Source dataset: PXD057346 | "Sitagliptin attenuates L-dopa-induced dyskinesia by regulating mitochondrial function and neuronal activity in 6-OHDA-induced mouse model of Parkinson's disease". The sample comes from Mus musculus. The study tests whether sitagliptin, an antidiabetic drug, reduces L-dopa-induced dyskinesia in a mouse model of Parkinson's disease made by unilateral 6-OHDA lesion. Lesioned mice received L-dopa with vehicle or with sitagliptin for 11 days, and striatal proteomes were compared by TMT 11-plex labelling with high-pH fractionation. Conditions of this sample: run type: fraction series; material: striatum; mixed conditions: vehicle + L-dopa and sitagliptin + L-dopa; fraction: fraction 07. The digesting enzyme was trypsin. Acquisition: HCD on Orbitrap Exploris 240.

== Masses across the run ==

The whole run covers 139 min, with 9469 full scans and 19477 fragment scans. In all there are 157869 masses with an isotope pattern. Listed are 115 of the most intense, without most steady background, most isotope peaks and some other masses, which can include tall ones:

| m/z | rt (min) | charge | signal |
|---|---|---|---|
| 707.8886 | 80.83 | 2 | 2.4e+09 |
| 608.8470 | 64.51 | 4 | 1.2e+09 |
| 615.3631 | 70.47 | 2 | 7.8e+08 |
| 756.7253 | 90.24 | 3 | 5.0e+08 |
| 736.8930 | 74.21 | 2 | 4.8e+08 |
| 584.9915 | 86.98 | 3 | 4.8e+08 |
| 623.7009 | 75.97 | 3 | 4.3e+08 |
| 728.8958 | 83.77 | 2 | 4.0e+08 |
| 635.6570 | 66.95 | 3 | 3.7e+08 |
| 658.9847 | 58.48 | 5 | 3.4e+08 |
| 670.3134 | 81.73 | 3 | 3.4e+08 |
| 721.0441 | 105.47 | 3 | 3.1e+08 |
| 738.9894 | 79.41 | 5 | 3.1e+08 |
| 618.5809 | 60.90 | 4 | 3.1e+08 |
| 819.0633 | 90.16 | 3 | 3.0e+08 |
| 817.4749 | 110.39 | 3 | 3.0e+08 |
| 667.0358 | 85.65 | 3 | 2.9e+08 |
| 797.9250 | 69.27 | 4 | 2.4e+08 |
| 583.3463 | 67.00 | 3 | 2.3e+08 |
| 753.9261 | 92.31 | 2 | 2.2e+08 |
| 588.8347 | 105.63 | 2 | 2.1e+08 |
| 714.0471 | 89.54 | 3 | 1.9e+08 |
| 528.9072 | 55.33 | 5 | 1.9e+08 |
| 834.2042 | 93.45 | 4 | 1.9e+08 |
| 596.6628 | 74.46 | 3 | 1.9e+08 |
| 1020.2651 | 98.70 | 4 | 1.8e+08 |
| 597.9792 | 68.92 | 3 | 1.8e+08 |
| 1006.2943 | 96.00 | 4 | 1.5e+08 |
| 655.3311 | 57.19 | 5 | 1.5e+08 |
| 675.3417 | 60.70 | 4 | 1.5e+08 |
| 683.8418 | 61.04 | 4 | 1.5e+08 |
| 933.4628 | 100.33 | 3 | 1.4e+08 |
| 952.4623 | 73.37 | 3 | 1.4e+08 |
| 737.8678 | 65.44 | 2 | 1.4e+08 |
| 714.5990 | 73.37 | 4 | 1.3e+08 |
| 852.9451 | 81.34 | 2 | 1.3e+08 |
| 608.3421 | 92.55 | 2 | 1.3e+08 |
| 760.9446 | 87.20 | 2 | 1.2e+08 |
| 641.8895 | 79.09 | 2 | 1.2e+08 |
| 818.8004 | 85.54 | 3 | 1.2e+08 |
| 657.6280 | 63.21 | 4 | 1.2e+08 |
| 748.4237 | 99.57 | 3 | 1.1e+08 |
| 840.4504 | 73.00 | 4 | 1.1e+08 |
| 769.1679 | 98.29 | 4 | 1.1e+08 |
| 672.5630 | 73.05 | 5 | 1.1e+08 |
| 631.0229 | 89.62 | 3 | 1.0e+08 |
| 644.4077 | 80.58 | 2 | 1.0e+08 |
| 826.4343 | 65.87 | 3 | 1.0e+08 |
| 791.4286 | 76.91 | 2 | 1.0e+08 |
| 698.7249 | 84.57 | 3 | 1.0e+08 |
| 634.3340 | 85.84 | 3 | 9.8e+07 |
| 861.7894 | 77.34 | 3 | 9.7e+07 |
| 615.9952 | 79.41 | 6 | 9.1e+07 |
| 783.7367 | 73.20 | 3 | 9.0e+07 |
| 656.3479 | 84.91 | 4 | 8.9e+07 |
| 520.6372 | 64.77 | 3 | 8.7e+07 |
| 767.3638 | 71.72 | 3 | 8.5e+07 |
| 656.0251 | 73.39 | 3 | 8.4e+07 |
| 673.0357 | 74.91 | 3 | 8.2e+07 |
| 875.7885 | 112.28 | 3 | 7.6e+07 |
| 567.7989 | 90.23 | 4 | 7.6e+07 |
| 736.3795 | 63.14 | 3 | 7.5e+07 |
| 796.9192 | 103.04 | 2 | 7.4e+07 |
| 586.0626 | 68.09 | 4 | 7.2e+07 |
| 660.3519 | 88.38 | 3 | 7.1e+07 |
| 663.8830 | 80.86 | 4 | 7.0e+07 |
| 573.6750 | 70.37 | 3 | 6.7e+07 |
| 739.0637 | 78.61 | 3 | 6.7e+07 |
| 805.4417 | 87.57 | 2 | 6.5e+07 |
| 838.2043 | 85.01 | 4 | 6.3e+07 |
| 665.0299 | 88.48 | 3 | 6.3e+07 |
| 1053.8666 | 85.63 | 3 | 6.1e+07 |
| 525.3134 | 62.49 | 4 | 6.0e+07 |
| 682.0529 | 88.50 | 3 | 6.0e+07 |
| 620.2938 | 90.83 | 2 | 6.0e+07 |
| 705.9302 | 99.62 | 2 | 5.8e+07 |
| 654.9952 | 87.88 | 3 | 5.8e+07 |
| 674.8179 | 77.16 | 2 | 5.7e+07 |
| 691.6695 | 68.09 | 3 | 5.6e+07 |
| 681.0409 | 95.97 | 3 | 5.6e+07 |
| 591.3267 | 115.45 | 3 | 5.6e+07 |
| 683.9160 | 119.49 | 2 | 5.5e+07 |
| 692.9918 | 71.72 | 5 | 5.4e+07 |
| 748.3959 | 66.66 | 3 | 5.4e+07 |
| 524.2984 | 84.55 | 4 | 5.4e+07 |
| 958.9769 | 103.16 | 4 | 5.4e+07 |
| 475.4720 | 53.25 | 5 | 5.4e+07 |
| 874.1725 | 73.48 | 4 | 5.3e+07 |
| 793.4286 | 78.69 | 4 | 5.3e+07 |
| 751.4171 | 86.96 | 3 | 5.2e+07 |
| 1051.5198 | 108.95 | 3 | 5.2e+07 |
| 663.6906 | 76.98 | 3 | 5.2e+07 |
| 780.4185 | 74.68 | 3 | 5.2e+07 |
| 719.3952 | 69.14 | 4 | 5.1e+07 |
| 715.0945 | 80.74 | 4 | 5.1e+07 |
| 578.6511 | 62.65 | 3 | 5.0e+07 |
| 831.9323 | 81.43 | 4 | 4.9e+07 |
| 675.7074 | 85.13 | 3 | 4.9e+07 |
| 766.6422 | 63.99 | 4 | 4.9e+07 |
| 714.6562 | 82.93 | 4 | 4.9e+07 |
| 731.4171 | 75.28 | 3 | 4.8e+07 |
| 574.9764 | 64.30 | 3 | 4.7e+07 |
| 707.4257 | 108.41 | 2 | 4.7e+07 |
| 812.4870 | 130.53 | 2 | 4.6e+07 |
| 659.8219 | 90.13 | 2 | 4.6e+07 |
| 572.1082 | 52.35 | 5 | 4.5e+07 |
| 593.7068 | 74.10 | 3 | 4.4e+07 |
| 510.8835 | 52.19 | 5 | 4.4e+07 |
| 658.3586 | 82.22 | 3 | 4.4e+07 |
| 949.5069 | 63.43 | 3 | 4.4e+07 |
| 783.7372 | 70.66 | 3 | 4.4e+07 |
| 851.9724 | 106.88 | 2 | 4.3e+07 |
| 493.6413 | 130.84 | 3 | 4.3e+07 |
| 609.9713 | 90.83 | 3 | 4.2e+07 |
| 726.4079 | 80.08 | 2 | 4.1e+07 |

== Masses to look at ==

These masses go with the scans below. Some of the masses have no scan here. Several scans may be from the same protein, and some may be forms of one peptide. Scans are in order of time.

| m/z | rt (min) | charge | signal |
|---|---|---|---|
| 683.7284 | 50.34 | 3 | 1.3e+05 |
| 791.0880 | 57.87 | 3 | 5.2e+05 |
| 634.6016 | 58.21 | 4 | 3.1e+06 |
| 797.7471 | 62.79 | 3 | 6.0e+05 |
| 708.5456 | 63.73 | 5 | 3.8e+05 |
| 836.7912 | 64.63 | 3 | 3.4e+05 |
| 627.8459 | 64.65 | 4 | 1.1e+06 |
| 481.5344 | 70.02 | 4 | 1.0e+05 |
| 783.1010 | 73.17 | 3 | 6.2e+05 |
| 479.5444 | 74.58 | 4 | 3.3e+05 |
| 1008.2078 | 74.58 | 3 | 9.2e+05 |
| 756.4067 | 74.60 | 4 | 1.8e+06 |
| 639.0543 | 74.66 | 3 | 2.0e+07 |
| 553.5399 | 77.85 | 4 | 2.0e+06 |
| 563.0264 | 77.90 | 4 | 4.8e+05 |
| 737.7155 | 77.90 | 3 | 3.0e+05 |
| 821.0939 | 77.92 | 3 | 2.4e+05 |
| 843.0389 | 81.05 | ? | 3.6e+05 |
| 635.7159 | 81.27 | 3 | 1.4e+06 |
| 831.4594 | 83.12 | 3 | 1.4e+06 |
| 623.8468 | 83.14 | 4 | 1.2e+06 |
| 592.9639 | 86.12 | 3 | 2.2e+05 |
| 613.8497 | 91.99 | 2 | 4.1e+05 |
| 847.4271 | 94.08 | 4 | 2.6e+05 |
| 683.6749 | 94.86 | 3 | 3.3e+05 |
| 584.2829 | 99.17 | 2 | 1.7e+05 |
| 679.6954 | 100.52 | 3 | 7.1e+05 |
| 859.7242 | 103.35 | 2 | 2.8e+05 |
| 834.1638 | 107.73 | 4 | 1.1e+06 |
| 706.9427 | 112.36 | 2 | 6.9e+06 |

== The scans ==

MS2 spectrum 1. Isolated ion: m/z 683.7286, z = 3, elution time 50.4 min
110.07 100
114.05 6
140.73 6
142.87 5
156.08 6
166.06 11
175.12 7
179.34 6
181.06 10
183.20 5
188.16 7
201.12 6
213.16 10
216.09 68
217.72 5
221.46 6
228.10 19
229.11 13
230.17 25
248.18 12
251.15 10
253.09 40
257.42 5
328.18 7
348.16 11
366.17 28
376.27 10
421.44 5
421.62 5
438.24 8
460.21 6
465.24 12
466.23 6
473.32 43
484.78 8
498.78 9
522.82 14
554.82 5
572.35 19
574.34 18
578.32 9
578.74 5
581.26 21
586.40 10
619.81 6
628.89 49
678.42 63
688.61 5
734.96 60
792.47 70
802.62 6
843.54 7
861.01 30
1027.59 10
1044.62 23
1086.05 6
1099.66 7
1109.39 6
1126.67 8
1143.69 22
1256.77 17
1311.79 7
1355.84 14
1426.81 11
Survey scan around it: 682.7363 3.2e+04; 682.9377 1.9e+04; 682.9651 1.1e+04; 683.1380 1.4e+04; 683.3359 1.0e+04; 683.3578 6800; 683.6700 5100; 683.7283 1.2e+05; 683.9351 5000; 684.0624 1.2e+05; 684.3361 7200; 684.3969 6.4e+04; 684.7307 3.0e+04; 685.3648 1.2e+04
What each peak is: imm(H) (110.07), internal-DI-CO (201.12), internal-IV (213.16), b2 (216.09), internal-DI (229.11), whole tag (230.17), internal-IH (251.15), internal-HD (253.09), internal-DIV (328.18), internal-IHD (366.17), y1 (376.27), a4 (438.24), internal-HDIV (465.24), b4 (466.23), y2 (473.32), y8 2+ (522.82), y9 2+ (572.35), y14 3+ (574.34), b5 (581.26), y3 (586.40), y10 2+ (628.89), y11 2+ (678.42), y12 2+ (734.96), y13 2+ (792.47), y5 (843.54), y14 2+ (861.01), y8-NH3 (1027.59), y8 (1044.62), y9-NH3 (1126.67), y9 (1143.69), y10 (1256.77), y11 (1355.84)
Proposed sequence: SQIHDIVLVGGSTRIPK(tmt) 99%
From: Heat shock cognate 71 kDa protein (Hspa8, P63017)

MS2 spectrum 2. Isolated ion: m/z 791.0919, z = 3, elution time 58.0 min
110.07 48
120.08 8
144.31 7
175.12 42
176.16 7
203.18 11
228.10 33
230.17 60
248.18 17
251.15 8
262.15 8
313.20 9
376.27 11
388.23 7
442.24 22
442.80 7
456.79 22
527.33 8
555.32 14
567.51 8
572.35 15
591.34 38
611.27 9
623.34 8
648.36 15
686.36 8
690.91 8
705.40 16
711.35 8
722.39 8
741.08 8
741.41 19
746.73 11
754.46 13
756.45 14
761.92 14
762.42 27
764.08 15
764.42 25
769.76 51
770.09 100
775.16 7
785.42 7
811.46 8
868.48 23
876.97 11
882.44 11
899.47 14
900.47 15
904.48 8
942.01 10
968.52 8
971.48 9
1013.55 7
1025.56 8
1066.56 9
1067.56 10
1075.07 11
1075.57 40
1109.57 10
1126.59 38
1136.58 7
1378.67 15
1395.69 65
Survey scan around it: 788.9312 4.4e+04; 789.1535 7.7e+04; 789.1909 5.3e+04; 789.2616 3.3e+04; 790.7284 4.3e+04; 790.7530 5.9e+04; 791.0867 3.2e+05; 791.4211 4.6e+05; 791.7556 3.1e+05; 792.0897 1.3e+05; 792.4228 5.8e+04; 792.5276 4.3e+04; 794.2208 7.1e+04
What each peak is: imm(H) (110.07), imm(F) (120.08), y1 (175.12), whole tag (230.17), b2-CH4SO (442.24), b3-CH4SO (555.32), internal-PGDNLN (611.27), b7 2+ (623.34), y5 (686.36), parent-CH4SO 3+ (769.76), parent-CH4SO 3+ isotope (770.09), parent-NH3 3+ (785.42), y13 2+ (876.97), y7-NH3 (882.44), y7 (899.47), b12 2+ (900.47), y9-NH3 (1109.57), y9 (1126.59), y12-NH3 (1378.67), y12 (1395.69)
Proposed sequence: (tmt)-M(ox)ELK(tmt)PGDNLNVNFHLR 90%
From: Complement C3 (C3, P01027)

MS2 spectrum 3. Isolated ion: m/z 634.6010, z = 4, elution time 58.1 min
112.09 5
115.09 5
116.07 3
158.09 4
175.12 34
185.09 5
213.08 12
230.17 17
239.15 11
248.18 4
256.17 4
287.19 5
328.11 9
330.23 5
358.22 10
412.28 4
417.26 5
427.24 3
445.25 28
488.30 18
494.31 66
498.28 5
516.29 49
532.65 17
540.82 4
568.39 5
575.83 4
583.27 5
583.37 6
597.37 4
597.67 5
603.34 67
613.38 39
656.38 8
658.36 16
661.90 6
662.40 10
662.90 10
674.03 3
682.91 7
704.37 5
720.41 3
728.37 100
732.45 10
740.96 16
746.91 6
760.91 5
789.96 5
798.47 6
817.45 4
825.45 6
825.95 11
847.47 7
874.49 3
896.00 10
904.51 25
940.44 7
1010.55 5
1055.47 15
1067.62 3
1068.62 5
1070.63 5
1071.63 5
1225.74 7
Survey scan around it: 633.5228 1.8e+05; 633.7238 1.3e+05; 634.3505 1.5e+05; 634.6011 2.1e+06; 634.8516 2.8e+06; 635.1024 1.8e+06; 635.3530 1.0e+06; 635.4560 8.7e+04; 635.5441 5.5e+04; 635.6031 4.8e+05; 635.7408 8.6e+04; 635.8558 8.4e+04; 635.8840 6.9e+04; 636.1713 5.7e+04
What each peak is: imm(R-NH3) (112.09), y1-NH3 (158.09), y1 (175.12), internal-PD-CO (185.09), internal-PD (213.08), whole tag (230.17), internal-VR (256.17), b1 (287.19), internal-DPD (328.11), a2 (330.23), b2 (358.22), a3 (417.26), b3-H2O (427.24), b3 (445.25), a4 (488.30), y10 3+ (494.31), b4-H2O (498.28), b4 (516.29), y11 3+ (532.65), internal-PLK(tmt) (568.39), internal-PDDVR (583.27), y13 3+ (603.34), y8 2+ (613.38), y5 (658.36), y15 3+ (674.03), y9-NH3 2+ (682.91), b6 (728.37), y10-NH3 2+ (732.45), y10 2+ (740.96), y11-NH3 2+ (789.96), y11 2+ (798.47), y12-NH3 2+ (847.47), y13-NH3 2+ (896.00), y13 2+ (904.51), b8 (940.44), y15 2+ (1010.55), b9 (1055.47), y8 (1225.74)
Proposed sequence: (tmt)-GASAPDPDDVRPLK(tmt)PC(cam)LLR 99%
From: DNA fragmentation factor subunit alpha (Dffa, O54786)

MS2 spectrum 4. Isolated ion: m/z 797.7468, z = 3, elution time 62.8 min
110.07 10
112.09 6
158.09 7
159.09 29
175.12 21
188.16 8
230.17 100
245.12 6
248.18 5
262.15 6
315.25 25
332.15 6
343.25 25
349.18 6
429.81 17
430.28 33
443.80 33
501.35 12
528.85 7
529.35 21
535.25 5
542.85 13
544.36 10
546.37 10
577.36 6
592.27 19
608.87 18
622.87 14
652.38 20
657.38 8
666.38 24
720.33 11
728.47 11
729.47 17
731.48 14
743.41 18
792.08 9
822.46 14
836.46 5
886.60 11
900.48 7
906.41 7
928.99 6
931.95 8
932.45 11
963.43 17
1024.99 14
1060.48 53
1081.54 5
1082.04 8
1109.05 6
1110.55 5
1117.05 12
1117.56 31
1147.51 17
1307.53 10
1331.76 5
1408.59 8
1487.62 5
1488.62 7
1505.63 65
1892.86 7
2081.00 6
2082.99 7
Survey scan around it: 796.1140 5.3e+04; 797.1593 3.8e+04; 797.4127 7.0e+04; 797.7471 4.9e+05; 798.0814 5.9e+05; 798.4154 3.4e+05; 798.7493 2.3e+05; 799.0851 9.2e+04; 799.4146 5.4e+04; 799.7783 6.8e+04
What each peak is: imm(R-NH3) (112.09), y1-NH3 (158.09), imm(W) (159.09), y1 (175.12), whole tag (230.17), y2-NH3 (245.12), y2 (262.15), a1 (315.25), y3-NH3 (332.15), b1 (343.25), y3 (349.18), b2 (430.28), b4 2+ (443.80), a3 (501.35), b3 (529.35), y4 (535.25), b6 2+ (542.85), internal-SVK(tmt) (544.36), y5 (592.27), b7 2+ (622.87), b8-H2O 2+ (657.38), b8 2+ (666.38), y6 (720.33), b10 2+ (743.41), parent-NH3 3+ (792.08), b11 2+ (836.46), b4 (886.60), b12 2+ (900.48), y7 (906.41), b13 2+ (928.99), y14 2+ (931.95), y14 2+ isotope (932.45), y8 (963.43), y16 2+ (1024.99), y9 (1060.48), y10 (1147.51), y11 (1307.53), b8 (1331.76), y12 (1408.59), y13-H2O (1487.62), y13-H2O isotope (1488.62), y13 (1505.63)
Proposed sequence: (tmt)-ISVK(tmt)PTC(cam)SPGWQGWSSR 99%
From: Calsyntenin-1 (Clstn1, Q9EPL2)

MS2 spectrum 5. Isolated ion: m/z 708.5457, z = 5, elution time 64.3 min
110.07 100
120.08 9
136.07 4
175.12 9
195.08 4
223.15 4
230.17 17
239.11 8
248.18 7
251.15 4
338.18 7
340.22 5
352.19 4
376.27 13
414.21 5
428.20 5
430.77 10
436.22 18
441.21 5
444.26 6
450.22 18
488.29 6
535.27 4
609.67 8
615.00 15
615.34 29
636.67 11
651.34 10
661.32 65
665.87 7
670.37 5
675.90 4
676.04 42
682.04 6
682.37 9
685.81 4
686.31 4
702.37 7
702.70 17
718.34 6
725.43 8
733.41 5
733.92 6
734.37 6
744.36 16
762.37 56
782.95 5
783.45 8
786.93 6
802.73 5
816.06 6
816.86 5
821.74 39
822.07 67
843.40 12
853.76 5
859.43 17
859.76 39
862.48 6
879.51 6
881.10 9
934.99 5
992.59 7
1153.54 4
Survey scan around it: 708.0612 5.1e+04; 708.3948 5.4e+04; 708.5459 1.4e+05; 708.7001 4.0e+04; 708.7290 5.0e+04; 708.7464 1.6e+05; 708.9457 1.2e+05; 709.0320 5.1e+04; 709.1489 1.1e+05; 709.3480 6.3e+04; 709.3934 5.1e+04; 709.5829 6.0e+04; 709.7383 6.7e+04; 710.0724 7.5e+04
What each peak is: imm(H) (110.07), imm(F) (120.08), y1 (175.12), whole tag (230.17), y3 2+ (340.22), internal-THL (352.19), b7-H2O 2+ (441.21), b7 2+ (450.22), y6-NH3 2+ (488.29), b9 2+ (535.27), b5 (661.32), b12 2+ (685.81), b12 2+ isotope (686.31), a6 (734.37), b6-H2O (744.36), b6 (762.37), b14 2+ (816.86), y5-NH3 (862.48), y5 (879.51), y6 (992.59)
Proposed sequence: (tmt)-STAGDTHLGGEDFDNRM(ox)VNHFIAEFK(tmt)R 90%
From: Heat shock cognate 71 kDa protein (Hspa8, P63017)

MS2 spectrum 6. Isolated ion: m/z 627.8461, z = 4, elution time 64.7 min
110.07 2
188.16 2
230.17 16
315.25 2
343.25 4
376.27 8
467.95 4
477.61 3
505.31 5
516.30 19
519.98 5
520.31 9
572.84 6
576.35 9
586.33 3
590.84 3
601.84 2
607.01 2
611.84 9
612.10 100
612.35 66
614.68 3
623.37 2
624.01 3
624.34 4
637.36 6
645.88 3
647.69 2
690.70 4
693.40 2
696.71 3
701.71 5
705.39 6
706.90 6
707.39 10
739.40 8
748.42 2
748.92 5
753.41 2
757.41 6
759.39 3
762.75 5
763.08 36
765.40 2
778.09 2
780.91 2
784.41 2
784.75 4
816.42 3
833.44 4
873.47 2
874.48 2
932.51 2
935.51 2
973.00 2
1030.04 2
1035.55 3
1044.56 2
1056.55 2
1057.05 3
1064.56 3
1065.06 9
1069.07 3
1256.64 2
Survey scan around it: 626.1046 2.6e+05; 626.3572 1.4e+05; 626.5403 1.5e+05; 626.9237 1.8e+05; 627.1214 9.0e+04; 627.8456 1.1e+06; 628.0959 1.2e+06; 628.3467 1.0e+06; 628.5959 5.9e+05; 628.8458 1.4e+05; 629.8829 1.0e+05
What each peak is: whole tag (230.17), a1 (315.25), b1 (343.25), y1 (376.27), y2 (505.31), b5 2+ (516.30), b6 2+ (572.84), y3 (576.35), parent-CH4SO 4+ (611.84), b7 2+ (637.36), y4 (705.39), b8-NH3 2+ (706.90), y5-NH3 (816.42), y5 (833.44), y6 (932.51)
Proposed sequence: (tmt)-LSK(tmt)EDIERM(ox)VQEAEK(tmt) 99%
From: Heat shock cognate 71 kDa protein (Hspa8, P63017)

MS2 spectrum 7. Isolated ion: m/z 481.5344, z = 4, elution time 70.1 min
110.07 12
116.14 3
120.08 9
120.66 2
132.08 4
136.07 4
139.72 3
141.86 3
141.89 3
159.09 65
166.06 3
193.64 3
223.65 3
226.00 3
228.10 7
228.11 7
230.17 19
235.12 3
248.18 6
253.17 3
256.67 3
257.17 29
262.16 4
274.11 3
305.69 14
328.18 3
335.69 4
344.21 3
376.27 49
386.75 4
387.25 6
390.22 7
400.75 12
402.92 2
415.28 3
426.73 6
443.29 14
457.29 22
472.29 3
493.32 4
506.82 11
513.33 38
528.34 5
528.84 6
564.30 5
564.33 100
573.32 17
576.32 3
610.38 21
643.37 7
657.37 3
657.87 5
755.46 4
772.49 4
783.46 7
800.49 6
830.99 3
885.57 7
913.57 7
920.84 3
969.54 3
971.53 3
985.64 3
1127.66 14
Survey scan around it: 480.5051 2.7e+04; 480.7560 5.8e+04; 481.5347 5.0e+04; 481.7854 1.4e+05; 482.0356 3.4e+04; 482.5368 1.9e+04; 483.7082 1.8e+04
What each peak is: imm(H) (110.07), imm(F) (120.08), imm(W) (159.09), b1 2+ (193.64), whole tag (230.17), internal-PH (235.12), y2 2+ (257.17), y3 2+ (305.69), internal-IVD (328.18), b4-NH3 2+ (335.69), b4 2+ (344.21), y1 (376.27), y4-NH3 2+ (390.22), b5 2+ (400.75), b6 2+ (457.29), b7 2+ (506.82), y2 (513.33), b8 2+ (564.33), b3-NH3 (573.32), y3 (610.38), b9 2+ (657.37), b9 2+ isotope (657.87), a5 (772.49), b5-NH3 (783.46), b5 (800.49), a6 (885.57), b6 (913.57), b8 (1127.66)
Proposed sequence: (tmt)-RFGPLIVDWPHK(tmt) 99%
From: Cytoplasmic polyadenylation element-binding protein 4 (Cpeb4, Q7TN98)

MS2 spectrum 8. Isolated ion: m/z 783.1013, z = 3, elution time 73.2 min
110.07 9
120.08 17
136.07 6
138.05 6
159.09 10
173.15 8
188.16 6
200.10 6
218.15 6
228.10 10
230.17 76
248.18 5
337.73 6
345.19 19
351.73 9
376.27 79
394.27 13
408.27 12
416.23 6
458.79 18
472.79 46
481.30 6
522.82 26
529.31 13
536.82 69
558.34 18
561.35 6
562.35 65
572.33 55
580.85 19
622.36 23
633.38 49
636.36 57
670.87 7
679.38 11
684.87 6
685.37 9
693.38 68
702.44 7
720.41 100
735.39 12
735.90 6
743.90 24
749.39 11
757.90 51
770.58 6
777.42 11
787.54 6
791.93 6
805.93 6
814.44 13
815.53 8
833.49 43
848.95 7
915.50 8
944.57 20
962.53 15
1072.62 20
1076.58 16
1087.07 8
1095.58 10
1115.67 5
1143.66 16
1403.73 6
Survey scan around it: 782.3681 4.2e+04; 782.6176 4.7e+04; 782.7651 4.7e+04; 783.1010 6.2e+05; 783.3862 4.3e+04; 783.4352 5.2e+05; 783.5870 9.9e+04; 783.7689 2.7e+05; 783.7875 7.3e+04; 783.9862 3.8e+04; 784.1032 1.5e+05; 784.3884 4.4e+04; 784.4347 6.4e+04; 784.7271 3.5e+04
What each peak is: imm(W) (159.09), internal-QA (200.10), whole tag (230.17), b1 (345.19), b2 2+ (351.73), y1 (376.27), b3 2+ (408.27), b4 2+ (472.79), b5 2+ (536.82), y2 (562.35), b6 2+ (572.33), y3 (633.38), b7 2+ (636.36), b8-NH3 2+ (684.87), b8-NH3 2+ isotope (685.37), b8 2+ (693.38), b2 (702.44), y4 (720.41), b9-NH3 2+ (749.39), b9 2+ (757.90), parent-NH3 3+ (777.42), a3 (787.54), b10-NH3 2+ (805.93), b10 2+ (814.44), b3 (815.53), y5 (833.49), b11-H2O 2+ (848.95), b4 (944.57), y6 (962.53), b5 (1072.62), y7 (1076.58), a6 (1115.67), b6 (1143.66), y10 (1403.73)
Proposed sequence: (tmt)-DK(tmt)LEQAQNELSAWK(tmt) 99%
From: Pre-mRNA-splicing regulator WTAP (Wtap, Q9ER69)

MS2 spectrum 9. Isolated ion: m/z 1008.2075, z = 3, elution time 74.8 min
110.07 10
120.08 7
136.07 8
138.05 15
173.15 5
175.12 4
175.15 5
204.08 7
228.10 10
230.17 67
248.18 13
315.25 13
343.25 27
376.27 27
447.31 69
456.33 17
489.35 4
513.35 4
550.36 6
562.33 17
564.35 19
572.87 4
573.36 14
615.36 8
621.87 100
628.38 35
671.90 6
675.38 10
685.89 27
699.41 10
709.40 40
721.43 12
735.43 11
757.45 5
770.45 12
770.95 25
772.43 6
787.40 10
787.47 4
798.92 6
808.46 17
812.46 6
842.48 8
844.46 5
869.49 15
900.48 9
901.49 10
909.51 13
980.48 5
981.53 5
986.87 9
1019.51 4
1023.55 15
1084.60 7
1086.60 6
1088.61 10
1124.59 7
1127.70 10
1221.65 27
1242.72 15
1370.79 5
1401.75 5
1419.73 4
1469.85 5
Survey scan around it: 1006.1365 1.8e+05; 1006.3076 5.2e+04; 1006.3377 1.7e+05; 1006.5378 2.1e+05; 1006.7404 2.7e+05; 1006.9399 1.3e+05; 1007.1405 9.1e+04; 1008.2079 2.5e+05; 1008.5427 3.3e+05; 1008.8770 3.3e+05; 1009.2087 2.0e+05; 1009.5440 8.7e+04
What each peak is: imm(F) (120.08), whole tag (230.17), a1 (315.25), b1 (343.25), y1 (376.27), y2 (447.31), b2 (456.33), b3 (513.35), y3 (562.33), b7 2+ (564.35), internal-DAAK(tmt) (615.36), b8 2+ (621.87), b4 (628.38), b9 2+ (685.89), b5 (699.41), y4 (709.40), b10 2+ (735.43), b6 (770.45), b11 2+ (770.95), y5 (808.46), b12 2+ (844.46), b13 2+ (901.49), y6 (909.51), parent-CH4SO 3+ (986.87), y7 (1023.55), y8 (1124.59), b7 (1127.70), y9 (1221.65), b8 (1242.72), b9 (1370.79), b10 (1469.85)
Proposed sequence: (tmt)-LIGDAAK(tmt)N(deam)QVAM(ox)NPTNTVFDAK(tmt) 99%
From: Heat shock cognate 71 kDa protein (Hspa8, P63017)

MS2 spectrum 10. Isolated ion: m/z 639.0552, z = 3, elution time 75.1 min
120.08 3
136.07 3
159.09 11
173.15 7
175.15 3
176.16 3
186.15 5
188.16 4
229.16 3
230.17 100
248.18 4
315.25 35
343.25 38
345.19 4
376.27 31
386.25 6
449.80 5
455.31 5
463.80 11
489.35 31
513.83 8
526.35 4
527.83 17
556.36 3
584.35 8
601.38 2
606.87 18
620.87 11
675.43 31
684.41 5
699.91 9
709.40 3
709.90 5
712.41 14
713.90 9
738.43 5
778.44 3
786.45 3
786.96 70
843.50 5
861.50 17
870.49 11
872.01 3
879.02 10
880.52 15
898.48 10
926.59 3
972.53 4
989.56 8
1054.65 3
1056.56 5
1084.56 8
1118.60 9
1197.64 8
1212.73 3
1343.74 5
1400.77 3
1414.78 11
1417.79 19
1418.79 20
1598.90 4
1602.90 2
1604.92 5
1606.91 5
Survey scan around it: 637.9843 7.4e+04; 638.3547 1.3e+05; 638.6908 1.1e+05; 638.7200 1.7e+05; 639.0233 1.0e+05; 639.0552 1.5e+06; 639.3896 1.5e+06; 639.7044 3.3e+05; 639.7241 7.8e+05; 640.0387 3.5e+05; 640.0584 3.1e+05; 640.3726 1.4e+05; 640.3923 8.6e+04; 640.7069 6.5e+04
What each peak is: imm(W) (159.09), whole tag (230.17), a1 (315.25), b1 (343.25), y1 (376.27), internal-PK(tmt) (455.31), b4 2+ (463.80), y2 (489.35), b5 2+ (527.83), internal-PK(tmt)E (584.35), b6 2+ (620.87), y3 (675.43), internal-PK(tmt)EQ (712.41), b7 2+ (713.90), y7 2+ (738.43), y8-NH3 2+ (778.44), y8 2+ (786.96), y4-H2O (843.50), y4 (861.50), internal-PK(tmt)EQW (898.48), b4 (926.59), y5-NH3 (972.53), y5 (989.56), b5 (1054.65), internal-PK(tmt)EQWW (1084.56), y6 (1118.60)
Proposed sequence: (tmt)-IPK(tmt)EQWWLK(tmt) 99%
From: ATP-dependent 6-phosphofructokinase, muscle type (Pfkm, P47857) (or a close relative)

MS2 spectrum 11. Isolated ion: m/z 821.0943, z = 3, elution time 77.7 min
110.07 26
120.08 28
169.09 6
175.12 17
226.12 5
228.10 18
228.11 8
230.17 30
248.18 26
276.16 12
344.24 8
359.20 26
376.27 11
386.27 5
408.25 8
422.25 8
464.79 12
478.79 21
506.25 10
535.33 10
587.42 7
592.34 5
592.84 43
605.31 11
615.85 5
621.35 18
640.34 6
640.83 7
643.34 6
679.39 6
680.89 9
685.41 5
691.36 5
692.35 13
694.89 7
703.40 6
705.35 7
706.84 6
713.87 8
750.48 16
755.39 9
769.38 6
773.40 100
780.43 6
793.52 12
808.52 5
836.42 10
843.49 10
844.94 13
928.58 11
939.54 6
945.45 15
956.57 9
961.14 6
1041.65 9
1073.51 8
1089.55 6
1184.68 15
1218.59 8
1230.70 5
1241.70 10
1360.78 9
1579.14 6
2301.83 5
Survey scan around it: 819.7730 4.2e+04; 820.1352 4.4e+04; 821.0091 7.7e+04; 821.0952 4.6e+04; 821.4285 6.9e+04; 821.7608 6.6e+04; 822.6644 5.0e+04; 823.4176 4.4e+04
What each peak is: imm(F) (120.08), internal-PA (169.09), y1 (175.12), whole tag (230.17), y2 (276.16), b1 (386.27), b6 2+ (422.25), b7 2+ (478.79), y4 (506.25), b8 2+ (535.33), b9 2+ (592.84), y5 (605.31), b10 2+ (621.35), b5-NH3 (679.39), b11 2+ (694.89), y7-H2O (755.39), y7 (773.40), b14-NH3 2+ (836.42), b6 (843.49), b14 2+ (844.94), a7 (928.58), b7-NH3 (939.54), y9 (945.45), b7 (956.57), y10 (1073.51), b9 (1184.68), b10 (1241.70)
Proposed sequence: (tmt)-RPVGGFLLDGFQGDPAVTETR 99%
From: Queuine tRNA-ribosyltransferase accessory subunit 2 (Qtrt2, B8ZXI1)

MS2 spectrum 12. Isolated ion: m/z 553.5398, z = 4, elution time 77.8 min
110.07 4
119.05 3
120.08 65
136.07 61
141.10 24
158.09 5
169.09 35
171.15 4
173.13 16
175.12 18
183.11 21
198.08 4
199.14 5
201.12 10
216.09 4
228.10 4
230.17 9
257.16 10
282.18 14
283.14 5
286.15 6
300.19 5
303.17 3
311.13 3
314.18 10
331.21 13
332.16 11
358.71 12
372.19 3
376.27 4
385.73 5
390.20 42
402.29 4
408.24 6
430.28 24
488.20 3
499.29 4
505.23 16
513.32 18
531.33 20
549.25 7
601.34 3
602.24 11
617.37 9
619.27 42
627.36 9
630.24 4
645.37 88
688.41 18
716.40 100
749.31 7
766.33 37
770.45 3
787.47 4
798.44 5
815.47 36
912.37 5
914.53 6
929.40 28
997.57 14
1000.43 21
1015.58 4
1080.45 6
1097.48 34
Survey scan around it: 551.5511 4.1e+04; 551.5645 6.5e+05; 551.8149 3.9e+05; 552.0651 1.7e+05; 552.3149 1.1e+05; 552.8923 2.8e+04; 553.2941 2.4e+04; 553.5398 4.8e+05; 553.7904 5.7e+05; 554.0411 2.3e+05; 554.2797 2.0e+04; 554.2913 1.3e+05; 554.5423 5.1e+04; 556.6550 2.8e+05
What each peak is: imm(F) (120.08), imm(Y) (136.07), internal-PA-CO (141.10), y1-NH3 (158.09), internal-PA (169.09), internal-VV-CO (171.15), internal-VT-CO (173.13), y1 (175.12), internal-VT-H2O (183.11), internal-TN-H2O (198.08), internal-VV (199.14), internal-VT (201.12), internal-TN (216.09), whole tag (230.17), internal-VVT-H2O (282.18), internal-YF-CO (283.14), y2-NH3 (286.15), internal-VVT (300.19), y2 (303.17), internal-YF (311.13), b1 (331.21), internal-PAY (332.16), y3-H2O (372.19), y3 (390.20), a2 (402.29), b2 (430.28), y4-NH3 (488.20), y4 (505.23), b3-H2O (513.32), b3 (531.33), y9 2+ (549.25), y5-NH3 (602.24), a4 (617.37), y5 (619.27), b4-H2O (627.36), b4 (645.37), a5 (688.41), b5 (716.40), y6-NH3 (749.31), y6 (766.33), a6 (787.47), b6-NH3 (798.44), b6 (815.47), y7-NH3 (912.37), b7 (914.53), y7 (929.40), b8-H2O (997.57), y8 (1000.43), b8 (1015.58), y9-NH3 (1080.45), y9 (1097.48)
Proposed sequence: (tmt)-TVTNAVVTVPAYFNDSQR 99%
From: Heat shock cognate 71 kDa protein (Hspa8, P63017)

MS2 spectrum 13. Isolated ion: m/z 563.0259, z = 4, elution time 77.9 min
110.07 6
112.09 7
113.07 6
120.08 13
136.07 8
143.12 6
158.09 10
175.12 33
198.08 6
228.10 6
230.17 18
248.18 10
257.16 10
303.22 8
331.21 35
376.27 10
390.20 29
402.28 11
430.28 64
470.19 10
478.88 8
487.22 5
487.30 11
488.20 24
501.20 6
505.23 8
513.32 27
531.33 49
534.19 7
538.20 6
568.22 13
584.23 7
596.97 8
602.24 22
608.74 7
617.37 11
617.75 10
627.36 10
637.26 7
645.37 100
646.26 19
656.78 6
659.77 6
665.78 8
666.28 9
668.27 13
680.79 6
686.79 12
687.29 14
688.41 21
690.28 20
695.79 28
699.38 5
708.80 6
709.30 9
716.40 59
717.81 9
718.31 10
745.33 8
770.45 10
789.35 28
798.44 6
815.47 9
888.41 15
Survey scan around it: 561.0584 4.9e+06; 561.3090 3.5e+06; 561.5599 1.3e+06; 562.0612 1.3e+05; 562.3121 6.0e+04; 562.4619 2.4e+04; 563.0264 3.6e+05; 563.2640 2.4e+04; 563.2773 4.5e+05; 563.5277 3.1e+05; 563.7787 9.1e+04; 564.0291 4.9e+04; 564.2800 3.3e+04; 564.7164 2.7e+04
Against scan 12, this peptide measures about 37.94 Da heavier. Recurring here: that scan's b1, b2, b3, b4, b5, b6, y1 and y3. Moved by the same mass, divided by the ion's charge: scan 12's y9 2+ to 568.22.
What each peak is: imm(R-NH3) (112.09), imm(F) (120.08), imm(Y) (136.07), y1-NH3 (158.09), y1 (175.12), whole tag (230.17), a1 (303.22), b1 (331.21), y3 (390.20), a2 (402.28), b2 (430.28), b3-H2O (513.32), b3 (531.33), y9 2+ (568.22), y10-H2O 2+ (608.74), a4 (617.37), y10 2+ (617.75), b4-H2O (627.36), b4 (645.37), y11 2+ (668.27), a5 (688.41), b5-NH3 (699.38), y12-H2O 2+ (708.80), y12-NH3 2+ (709.30), b5 (716.40), y12 2+ (717.81), y12 2+ isotope (718.31), b6-NH3 (798.44), b6 (815.47)
Proposed sequence: (tmt)-TVTNAVVTVPAYFNDSQR and a calcium ion in place of two protons (+37.947 Da), position not fixed by the fragments 90%
From: Heat shock cognate 71 kDa protein (Hspa8, P63017)

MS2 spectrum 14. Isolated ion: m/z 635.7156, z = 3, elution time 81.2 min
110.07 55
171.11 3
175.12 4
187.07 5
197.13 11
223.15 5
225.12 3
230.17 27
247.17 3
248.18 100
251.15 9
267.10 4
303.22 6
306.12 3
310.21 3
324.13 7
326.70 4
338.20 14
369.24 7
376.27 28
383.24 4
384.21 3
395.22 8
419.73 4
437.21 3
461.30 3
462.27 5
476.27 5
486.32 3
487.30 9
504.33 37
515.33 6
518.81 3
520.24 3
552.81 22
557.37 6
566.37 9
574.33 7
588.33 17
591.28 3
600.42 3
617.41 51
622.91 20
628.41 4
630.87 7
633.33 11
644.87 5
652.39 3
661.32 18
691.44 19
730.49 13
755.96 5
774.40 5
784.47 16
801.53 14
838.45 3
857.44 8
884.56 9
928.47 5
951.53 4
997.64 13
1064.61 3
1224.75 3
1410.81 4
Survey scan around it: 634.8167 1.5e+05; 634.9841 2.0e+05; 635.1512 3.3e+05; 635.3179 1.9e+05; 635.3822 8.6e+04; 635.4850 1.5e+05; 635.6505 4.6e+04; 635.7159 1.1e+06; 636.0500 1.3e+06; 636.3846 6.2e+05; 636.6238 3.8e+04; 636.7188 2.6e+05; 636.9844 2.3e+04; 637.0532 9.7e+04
What each peak is: imm(H) (110.07), whole tag (230.17), internal-GEH-H2O (306.12), internal-GEH (324.13), y1 (376.27), internal-LGEH (437.21), y2-H2O (486.32), y2-NH3 (487.30), y2 (504.33), b8 2+ (552.81), b9 2+ (588.33), y3 (617.41), b10 2+ (644.87), y4 (730.49), y5 (801.53), y6-H2O (884.56), y7-H2O (997.64)
Proposed sequence: (tmt)-Q(-nh3)LLGEHLTAILQK(tmt) 35%
From: Cullin-4A (Cul4a, Q3TCH7) (or a close relative), if the peptide is right

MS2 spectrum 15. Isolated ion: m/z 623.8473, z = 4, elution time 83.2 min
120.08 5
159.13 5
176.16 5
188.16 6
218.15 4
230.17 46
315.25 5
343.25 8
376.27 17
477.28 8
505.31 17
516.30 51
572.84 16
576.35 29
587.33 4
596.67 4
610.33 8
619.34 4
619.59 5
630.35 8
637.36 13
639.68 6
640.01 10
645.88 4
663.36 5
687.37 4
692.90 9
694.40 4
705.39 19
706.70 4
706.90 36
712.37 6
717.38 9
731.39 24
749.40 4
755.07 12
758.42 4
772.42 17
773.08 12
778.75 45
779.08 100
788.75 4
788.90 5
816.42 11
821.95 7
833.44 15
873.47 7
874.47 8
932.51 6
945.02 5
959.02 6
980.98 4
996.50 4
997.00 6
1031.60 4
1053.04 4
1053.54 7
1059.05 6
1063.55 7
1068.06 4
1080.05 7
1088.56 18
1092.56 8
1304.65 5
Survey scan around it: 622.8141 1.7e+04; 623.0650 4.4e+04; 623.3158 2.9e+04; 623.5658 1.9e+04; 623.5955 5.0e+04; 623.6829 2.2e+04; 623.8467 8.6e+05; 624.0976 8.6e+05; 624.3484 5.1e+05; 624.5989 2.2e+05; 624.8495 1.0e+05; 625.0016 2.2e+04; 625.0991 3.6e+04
Compared with scan 6, the neutral mass is about 16.00 Da lighter. Recurring here: that scan's b6 2+, b7 2+, y1, y2, y3, y4, y5 and y6.
What each peak is: whole tag (230.17), a1 (315.25), b1 (343.25), y1 (376.27), b8 3+ (477.28), y2 (505.31), b5 2+ (516.30), b6 2+ (572.84), y3 (576.35), b11 3+ (596.67), y8 2+ (610.33), parent-H2O 4+ (619.34), parent-NH3 4+ (619.59), b7 2+ (637.36), b12 3+ (639.68), b12 3+ isotope (640.01), b13 3+ (663.36), y4-H2O (687.37), y4 (705.39), b8-NH3 2+ (706.90), y14 3+ (717.38), y10 2+ (731.39), b9-NH3 2+ (772.42), y11 2+ (788.90), y5-NH3 (816.42), b10-NH3 2+ (821.95), y5 (833.44), y6 (932.51), b12 2+ (959.02), b5 (1031.60), b14 2+ (1059.05), y7 (1063.55)
Proposed sequence: (tmt)-LSK(tmt)EDIERMVQEAEK(tmt) 99%
From: Heat shock cognate 71 kDa protein (Hspa8, P63017)

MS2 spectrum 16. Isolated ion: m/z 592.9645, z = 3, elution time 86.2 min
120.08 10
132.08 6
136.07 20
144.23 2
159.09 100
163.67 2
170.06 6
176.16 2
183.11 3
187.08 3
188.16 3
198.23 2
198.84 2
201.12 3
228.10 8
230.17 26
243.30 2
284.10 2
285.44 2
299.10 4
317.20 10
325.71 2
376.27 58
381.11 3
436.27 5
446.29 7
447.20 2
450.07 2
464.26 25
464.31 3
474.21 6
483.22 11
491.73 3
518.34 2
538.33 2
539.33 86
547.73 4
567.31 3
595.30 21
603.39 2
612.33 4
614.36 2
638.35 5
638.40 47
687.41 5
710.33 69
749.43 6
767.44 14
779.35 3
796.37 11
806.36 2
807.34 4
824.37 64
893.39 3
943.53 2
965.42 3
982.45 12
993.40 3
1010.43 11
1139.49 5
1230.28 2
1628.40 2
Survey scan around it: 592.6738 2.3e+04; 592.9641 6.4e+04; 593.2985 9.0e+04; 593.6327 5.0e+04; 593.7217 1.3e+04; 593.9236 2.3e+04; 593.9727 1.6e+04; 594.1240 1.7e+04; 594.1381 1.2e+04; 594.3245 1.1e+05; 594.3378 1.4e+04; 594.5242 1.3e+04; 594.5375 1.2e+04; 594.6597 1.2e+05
What each peak is: imm(F) (120.08), imm(Y) (136.07), imm(W) (159.09), whole tag (230.17), b1 (317.20), y1 (376.27), a2 (436.27), b2 (464.26), y2 (539.33), a3 (567.31), b3 (595.30), y3 (638.40), b4 (710.33), y4-H2O (749.43), y4 (767.44), a5 (796.37), b5-H2O (806.36), b5-NH3 (807.34), b5 (824.37), a6 (982.45), b6 (1010.43), b7 (1139.49)
Proposed sequence: (tmt)-SFMN(deam)NWEVYK(tmt) 98%
From: ATP-dependent 6-phosphofructokinase, muscle type (Pfkm, P47857)

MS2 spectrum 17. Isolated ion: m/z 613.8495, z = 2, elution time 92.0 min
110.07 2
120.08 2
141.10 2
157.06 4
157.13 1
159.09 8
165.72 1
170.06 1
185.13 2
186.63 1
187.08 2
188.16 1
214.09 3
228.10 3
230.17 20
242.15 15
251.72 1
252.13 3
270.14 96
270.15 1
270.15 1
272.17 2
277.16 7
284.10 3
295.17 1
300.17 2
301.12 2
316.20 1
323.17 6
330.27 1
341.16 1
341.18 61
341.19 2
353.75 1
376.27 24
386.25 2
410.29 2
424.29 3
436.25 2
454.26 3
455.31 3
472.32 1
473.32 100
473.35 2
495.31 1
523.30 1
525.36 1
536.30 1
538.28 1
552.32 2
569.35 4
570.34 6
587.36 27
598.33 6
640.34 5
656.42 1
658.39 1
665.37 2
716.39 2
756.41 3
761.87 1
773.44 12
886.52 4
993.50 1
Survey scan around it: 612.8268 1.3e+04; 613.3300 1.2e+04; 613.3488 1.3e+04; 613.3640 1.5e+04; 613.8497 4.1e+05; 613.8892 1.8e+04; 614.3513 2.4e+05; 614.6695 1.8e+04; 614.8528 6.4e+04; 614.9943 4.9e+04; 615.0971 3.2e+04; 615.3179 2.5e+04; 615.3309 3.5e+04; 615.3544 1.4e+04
What each peak is: imm(H) (110.07), imm(W) (159.09), whole tag (230.17), y1 (376.27), b2-H2O (436.25), y4-H2O (569.35), y4-NH3 (570.34), y4 (587.36), y5-NH3 (756.41), y5 (773.44)
Proposed sequence: (tmt)-HSWGPGK(tmt) 50%; or (tmt)-HSWGGPK(tmt) 45%
These differ by one swap of neighbours.
From: Rho guanine nucleotide exchange factor 2 (Arhgef2, H3BJX8), if the peptide is right

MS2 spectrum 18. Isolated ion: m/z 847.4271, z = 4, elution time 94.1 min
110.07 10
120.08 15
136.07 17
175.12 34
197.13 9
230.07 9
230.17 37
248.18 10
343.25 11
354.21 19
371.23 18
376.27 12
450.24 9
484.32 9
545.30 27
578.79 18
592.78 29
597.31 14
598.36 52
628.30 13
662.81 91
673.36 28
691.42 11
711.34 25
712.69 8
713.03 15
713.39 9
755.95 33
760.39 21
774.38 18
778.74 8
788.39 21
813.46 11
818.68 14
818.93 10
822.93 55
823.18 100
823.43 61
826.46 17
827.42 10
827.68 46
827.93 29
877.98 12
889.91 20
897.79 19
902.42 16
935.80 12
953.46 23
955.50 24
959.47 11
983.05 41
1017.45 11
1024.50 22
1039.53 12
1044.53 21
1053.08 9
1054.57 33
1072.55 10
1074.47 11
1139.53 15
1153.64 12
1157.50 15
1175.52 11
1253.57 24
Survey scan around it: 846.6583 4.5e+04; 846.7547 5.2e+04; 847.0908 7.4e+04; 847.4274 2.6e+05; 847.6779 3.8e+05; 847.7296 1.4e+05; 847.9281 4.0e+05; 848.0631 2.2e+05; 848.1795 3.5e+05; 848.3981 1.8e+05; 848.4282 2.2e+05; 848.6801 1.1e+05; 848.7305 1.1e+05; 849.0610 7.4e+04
What each peak is: no assignments
Proposed sequence: unassigned

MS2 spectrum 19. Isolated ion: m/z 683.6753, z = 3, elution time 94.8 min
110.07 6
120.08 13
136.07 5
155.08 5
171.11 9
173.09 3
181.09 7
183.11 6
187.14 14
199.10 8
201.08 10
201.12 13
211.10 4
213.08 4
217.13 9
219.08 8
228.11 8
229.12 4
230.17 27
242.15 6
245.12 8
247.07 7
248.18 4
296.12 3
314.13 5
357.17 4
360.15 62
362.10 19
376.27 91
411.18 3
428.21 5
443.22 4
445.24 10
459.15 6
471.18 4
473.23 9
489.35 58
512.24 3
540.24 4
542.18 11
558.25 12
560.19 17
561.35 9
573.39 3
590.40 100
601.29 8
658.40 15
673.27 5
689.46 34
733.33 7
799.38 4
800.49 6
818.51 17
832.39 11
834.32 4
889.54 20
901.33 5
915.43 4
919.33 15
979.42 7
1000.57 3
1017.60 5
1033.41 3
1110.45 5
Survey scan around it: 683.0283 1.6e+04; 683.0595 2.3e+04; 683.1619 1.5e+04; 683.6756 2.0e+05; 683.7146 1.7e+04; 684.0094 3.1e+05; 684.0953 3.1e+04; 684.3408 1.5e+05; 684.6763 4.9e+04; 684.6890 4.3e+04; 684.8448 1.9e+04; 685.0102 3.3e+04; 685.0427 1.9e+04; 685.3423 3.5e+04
What each peak is: imm(F) (120.08), internal-PT-CO (171.11), internal-AE-CO (173.09), internal-PT-H2O (181.09), internal-VT-H2O (183.11), internal-PT (199.10), internal-AE (201.08), internal-VT (201.12), internal-DP (213.08), internal-PF-CO (217.13), a2 (219.08), internal-DI (229.12), whole tag (230.17), internal-IQ (242.15), internal-PF (245.12), b2 (247.07), internal-DPT-H2O (296.12), internal-DPT (314.13), internal-DIQ (357.17), internal-PFD (360.15), b3 (362.10), y1 (376.27), internal-DPTP (411.18), internal-DIQA (428.21), internal-PTPF (443.22), b4 (459.15), internal-PFDI (473.23), y2 (489.35), b5-H2O (542.18), internal-PTPFD (558.25), b5 (560.19), y3 (590.40), internal-PFDIQ (601.29), y4 (689.46), y5-H2O (800.49), y5 (818.51), y6 (889.54), b8-H2O (901.33), b8 (919.33), y7-NH3 (1000.57), y7 (1017.60)
Proposed sequence: MDDPTPFDIQAEVTLK(tmt) 99%
From: Carbonyl reductase [NADPH] 3 (Cbr3, Q8K354)

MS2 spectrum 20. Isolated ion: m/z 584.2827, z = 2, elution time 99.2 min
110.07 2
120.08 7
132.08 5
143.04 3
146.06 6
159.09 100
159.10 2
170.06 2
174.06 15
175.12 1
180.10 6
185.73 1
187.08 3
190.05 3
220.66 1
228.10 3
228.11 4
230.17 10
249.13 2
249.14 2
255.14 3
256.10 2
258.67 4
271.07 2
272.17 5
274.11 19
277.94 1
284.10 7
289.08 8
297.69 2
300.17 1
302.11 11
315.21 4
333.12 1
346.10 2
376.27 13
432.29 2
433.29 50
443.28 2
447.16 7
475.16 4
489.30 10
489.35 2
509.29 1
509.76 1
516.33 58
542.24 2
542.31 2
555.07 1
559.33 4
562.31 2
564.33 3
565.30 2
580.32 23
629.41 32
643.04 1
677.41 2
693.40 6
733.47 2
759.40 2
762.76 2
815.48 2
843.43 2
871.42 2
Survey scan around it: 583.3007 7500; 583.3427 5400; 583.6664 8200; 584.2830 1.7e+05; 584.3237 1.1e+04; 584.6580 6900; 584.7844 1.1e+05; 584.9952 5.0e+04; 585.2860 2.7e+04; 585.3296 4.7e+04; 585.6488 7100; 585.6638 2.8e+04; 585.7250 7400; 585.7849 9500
What each peak is: a1 (146.06), imm(W) (159.09), b1 (174.06), whole tag (230.17), b2-H2O (271.07), internal-WL-CO (272.17), internal-DW-CO (274.11), b2 (289.08), internal-WL (300.17), internal-DW (302.11), y1 (376.27), y2 (433.29), a3 (447.16), b3 (475.16), y3-CH4SO (516.33), y3-H2O (562.31), y3 (580.32), y4-CH4SO (629.41), y4 (693.40), y5-CH4SO (815.48)
Proposed sequence: (ac)-MDWLM(ox)GK(tmt) 99%
From: MOB kinase activator 2 (Mob2, Q8VI63)

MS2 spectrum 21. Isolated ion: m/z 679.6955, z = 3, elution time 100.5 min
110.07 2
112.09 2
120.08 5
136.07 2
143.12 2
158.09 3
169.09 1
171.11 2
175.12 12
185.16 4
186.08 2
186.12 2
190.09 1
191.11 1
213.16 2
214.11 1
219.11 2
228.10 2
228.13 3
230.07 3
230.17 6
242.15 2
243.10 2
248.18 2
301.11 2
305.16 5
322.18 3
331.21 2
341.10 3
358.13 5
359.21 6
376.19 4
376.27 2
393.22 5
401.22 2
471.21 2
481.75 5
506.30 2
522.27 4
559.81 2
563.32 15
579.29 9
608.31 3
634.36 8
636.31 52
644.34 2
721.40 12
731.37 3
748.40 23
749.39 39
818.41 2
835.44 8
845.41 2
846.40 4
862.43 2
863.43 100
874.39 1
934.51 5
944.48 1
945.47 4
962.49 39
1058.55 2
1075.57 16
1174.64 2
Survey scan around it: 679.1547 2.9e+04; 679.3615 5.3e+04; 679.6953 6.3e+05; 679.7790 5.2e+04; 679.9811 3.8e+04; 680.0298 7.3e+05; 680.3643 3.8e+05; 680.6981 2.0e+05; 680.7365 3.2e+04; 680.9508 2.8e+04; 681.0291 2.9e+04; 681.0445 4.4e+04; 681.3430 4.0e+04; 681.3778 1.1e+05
What each peak is: imm(R-NH3) (112.09), imm(F) (120.08), imm(Y) (136.07), internal-GL-CO (143.12), y1-NH3 (158.09), internal-GL (171.11), y1 (175.12), internal-VL-CO (185.16), internal-NA (186.08), internal-NV-CO (186.12), internal-AF-CO (191.11), internal-VL (213.16), internal-NV (214.11), internal-AF (219.11), internal-LN (228.13), internal-N(deam)N (230.07), whole tag (230.17), internal-AGI (242.15), internal-NAG (243.10), internal-N(deam)NA (301.11), y2-NH3 (305.16), y2 (322.18), a1 (331.21), internal-N(deam)NAG (358.13), b1 (359.21), y3-NH3 (376.19), y3 (393.22), y9 2+ (481.75), y4 (506.30), b2 (522.27), y5 (563.32), b3 (579.29), a4 (608.31), y6 (634.36), b4 (636.31), a5 (721.40), y7 (748.40), b5 (749.39), b6-H2O (845.41), y8-NH3 (846.40), y8 (863.43), b7-H2O (944.48), y9-NH3 (945.47), y9 (962.49), b8-NH3 (1058.55), y10 (1075.57), y11 (1174.64)
Proposed sequence: (tmt)-EYGGLNVLVN(deam)NAGIAFR 95%
From: Carbonyl reductase [NADPH] 3 (Cbr3, Q8K354)

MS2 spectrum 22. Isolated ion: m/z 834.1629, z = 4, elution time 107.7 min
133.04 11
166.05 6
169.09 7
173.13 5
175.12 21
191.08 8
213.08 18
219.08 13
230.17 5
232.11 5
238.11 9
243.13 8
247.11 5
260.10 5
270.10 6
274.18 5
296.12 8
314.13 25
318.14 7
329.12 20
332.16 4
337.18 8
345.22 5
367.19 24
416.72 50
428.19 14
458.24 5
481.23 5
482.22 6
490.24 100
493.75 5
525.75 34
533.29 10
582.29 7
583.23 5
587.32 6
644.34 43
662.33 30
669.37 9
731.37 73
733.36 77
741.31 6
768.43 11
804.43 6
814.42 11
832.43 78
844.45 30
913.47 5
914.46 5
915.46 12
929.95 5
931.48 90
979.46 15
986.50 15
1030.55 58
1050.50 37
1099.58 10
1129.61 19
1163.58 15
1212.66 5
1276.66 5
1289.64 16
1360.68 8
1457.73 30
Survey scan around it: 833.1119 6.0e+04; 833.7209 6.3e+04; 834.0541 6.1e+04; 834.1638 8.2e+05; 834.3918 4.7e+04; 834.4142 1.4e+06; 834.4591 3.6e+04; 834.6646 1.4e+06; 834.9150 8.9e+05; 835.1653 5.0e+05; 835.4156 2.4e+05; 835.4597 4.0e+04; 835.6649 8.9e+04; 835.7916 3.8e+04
What each peak is: imm(C(cam)) (133.04), internal-PA (169.09), y1 (175.12), internal-M(ox)A-CO (191.08), internal-PD (213.08), internal-M(ox)A (219.08), whole tag (230.17), internal-C(cam)V-CO (232.11), internal-LE (243.13), internal-VM(ox) (247.11), internal-C(cam)V (260.10), y2 (274.18), internal-TPD-H2O (296.12), internal-TPD (314.13), internal-AVM(ox) (318.14), internal-PAC(cam) (329.12), internal-M(ox)AL (332.16), y3 (345.22), internal-PAC(cam)V (428.19), internal-PDTPA (482.22), b3 (533.29), y5 (587.32), y6 (644.34), b4 (662.33), b5-CH4SO (669.37), y7 (731.37), b5 (733.36), b6-CH4SO (768.43), a6 (804.43), b6-H2O (814.42), b6 (832.43), y8 (844.45), y9-H2O (913.47), y9-NH3 (914.46), b7-CH4SO (915.46), y9 (931.48), b7 (979.46), b8-CH4SO (986.50), y10 (1030.55), b8 (1050.50), b9-CH4SO (1099.58), y11 (1129.61), b9 (1163.58), b10-CH4SO (1212.66), b10 (1276.66), y12 (1289.64), y13 (1360.68), y14 (1457.73)
Proposed sequence: (tmt)-M(ox)GVEAVM(ox)ALLEGTPDTPAC(cam)VVSLSGNQAVR 99%
From: ATP-dependent 6-phosphofructokinase, muscle type (Pfkm, P47857)

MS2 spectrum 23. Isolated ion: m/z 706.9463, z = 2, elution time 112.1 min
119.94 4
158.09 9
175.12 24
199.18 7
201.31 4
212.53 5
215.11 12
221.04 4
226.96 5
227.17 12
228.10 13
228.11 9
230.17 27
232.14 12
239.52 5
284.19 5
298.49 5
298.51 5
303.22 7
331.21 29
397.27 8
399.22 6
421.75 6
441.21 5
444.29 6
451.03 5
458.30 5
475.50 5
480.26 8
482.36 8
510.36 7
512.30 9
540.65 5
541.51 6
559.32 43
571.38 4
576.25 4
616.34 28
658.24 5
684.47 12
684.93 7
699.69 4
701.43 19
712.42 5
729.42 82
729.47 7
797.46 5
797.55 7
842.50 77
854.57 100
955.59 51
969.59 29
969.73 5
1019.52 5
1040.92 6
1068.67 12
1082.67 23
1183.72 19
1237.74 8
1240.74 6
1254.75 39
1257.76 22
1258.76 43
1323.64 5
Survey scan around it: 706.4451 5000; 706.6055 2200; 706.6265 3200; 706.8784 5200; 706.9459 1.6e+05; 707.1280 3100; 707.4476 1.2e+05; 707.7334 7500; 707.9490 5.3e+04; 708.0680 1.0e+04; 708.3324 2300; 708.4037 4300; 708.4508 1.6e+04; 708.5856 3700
What each peak is: y1-NH3 (158.09), y1 (175.12), internal-IL-CO (199.18), y2-NH3 (215.11), internal-IL (227.17), whole tag (230.17), y2 (232.14), internal-GIL (284.19), a1 (303.22), b1 (331.21), internal-GILL (397.27), internal-IDGI (399.22), b2 (444.29), y4 (458.30), b3 (559.32), y5 (571.38), b4 (616.34), y6 (684.47), a5 (701.43), b5 (729.42), y7 (797.55), b6 (842.50), y8 (854.57), b7 (955.59), y9 (969.59), b8 (1068.67), y10 (1082.67)
Proposed sequence: (tmt)-TIDGILLLIGR 99%
From: Cullin-4A (Cul4a, Q3TCH7)

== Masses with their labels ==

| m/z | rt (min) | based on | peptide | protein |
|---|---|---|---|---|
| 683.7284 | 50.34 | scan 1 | SQIHDIVLVGGSTRIPK(tmt) | Hspa8 |
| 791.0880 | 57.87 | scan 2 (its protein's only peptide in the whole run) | (tmt)-M(ox)ELK(tmt)PGDNLNVNFHLR | C3 (rests on one peptide) |
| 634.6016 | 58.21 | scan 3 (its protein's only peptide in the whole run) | (tmt)-GASAPDPDDVRPLK(tmt)PC(cam)LLR | Dffa (rests on one peptide) |
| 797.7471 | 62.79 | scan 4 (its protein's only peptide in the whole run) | (tmt)-ISVK(tmt)PTC(cam)SPGWQGWSSR | Clstn1 (rests on one peptide) |
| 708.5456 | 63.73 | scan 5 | (tmt)-STAGDTHLGGEDFDNRM(ox)VNHFIAEFK(tmt)R | Hspa8 |
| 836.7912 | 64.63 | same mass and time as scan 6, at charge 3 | (tmt)-LSK(tmt)EDIERM(ox)VQEAEK(tmt) | Hspa8 |
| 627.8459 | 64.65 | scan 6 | (tmt)-LSK(tmt)EDIERM(ox)VQEAEK(tmt) | Hspa8 |
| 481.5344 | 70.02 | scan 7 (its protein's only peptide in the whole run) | (tmt)-RFGPLIVDWPHK(tmt) | Cpeb4 (rests on one peptide) |
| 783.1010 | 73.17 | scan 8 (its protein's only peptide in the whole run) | (tmt)-DK(tmt)LEQAQNELSAWK(tmt) | Wtap (rests on one peptide) |
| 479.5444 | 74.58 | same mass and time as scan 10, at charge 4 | (tmt)-IPK(tmt)EQWWLK(tmt) | Pfkm (or a close relative) |
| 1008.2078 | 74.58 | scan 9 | (tmt)-LIGDAAK(tmt)N(deam)QVAM(ox)NPTNTVFDAK(tmt) | Hspa8 |
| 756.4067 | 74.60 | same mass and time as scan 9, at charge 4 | (tmt)-LIGDAAK(tmt)N(deam)QVAM(ox)NPTNTVFDAK(tmt) | Hspa8 |
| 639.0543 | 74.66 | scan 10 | (tmt)-IPK(tmt)EQWWLK(tmt) | Pfkm (or a close relative) |
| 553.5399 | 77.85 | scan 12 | (tmt)-TVTNAVVTVPAYFNDSQR | Hspa8 |
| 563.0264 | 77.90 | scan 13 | (tmt)-TVTNAVVTVPAYFNDSQR with a calcium ion in place of two protons (+37.947 Da); the site is not settled | Hspa8 |
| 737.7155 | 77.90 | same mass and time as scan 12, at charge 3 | (tmt)-TVTNAVVTVPAYFNDSQR | Hspa8 |
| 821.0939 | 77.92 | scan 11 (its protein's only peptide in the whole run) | (tmt)-RPVGGFLLDGFQGDPAVTETR | Qtrt2 (rests on one peptide) |
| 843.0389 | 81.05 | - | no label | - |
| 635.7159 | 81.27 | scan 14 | (tmt)-Q(-nh3)LLGEHLTAILQK(tmt) (only a guess) | Cul4a (or a close relative), if the peptide is right |
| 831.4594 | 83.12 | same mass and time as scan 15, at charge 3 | (tmt)-LSK(tmt)EDIERMVQEAEK(tmt) | Hspa8 |
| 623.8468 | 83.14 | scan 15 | (tmt)-LSK(tmt)EDIERMVQEAEK(tmt) | Hspa8 |
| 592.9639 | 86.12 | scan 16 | (tmt)-SFMN(deam)NWEVYK(tmt) | Pfkm |
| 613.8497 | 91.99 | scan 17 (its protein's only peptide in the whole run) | (tmt)-HSWGPGK(tmt) (uncertain) | Arhgef2, if the peptide is right (rests on one peptide) |
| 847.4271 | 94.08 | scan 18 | no label | - |
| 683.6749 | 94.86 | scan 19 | MDDPTPFDIQAEVTLK(tmt) | Cbr3 |
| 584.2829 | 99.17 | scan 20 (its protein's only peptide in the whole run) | (ac)-MDWLM(ox)GK(tmt) | Mob2 (rests on one peptide) |
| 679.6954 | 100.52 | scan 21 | (tmt)-EYGGLNVLVN(deam)NAGIAFR | Cbr3 |
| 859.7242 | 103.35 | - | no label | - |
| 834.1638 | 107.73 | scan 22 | (tmt)-M(ox)GVEAVM(ox)ALLEGTPDTPAC(cam)VVSLSGNQAVR | Pfkm |
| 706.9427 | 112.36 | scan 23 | (tmt)-TIDGILLLIGR | Cul4a |

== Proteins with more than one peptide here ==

- Scans 1, 5, 6, 9, 12, 13 and 15: 5 peptides of Heat shock cognate 71 kDa protein (Hspa8, P63017). These scans cover residues 50-71, 138-155, 221-247, 329-345 and 510-524 of its 646 residues.
- Scans 10, 16 and 22: 3 peptides of ATP-dependent 6-phosphofructokinase, muscle type (Pfkm, P47857). These scans cover residues 316-345, 377-386 and 736-744 of its 780 residues. 1 of the peptides could also come from a close relative.
- Scans 19 and 21: 2 peptides of Carbonyl reductase [NADPH] 3 (Cbr3, Q8K354). These scans cover residues 80-112 of its 277 residues.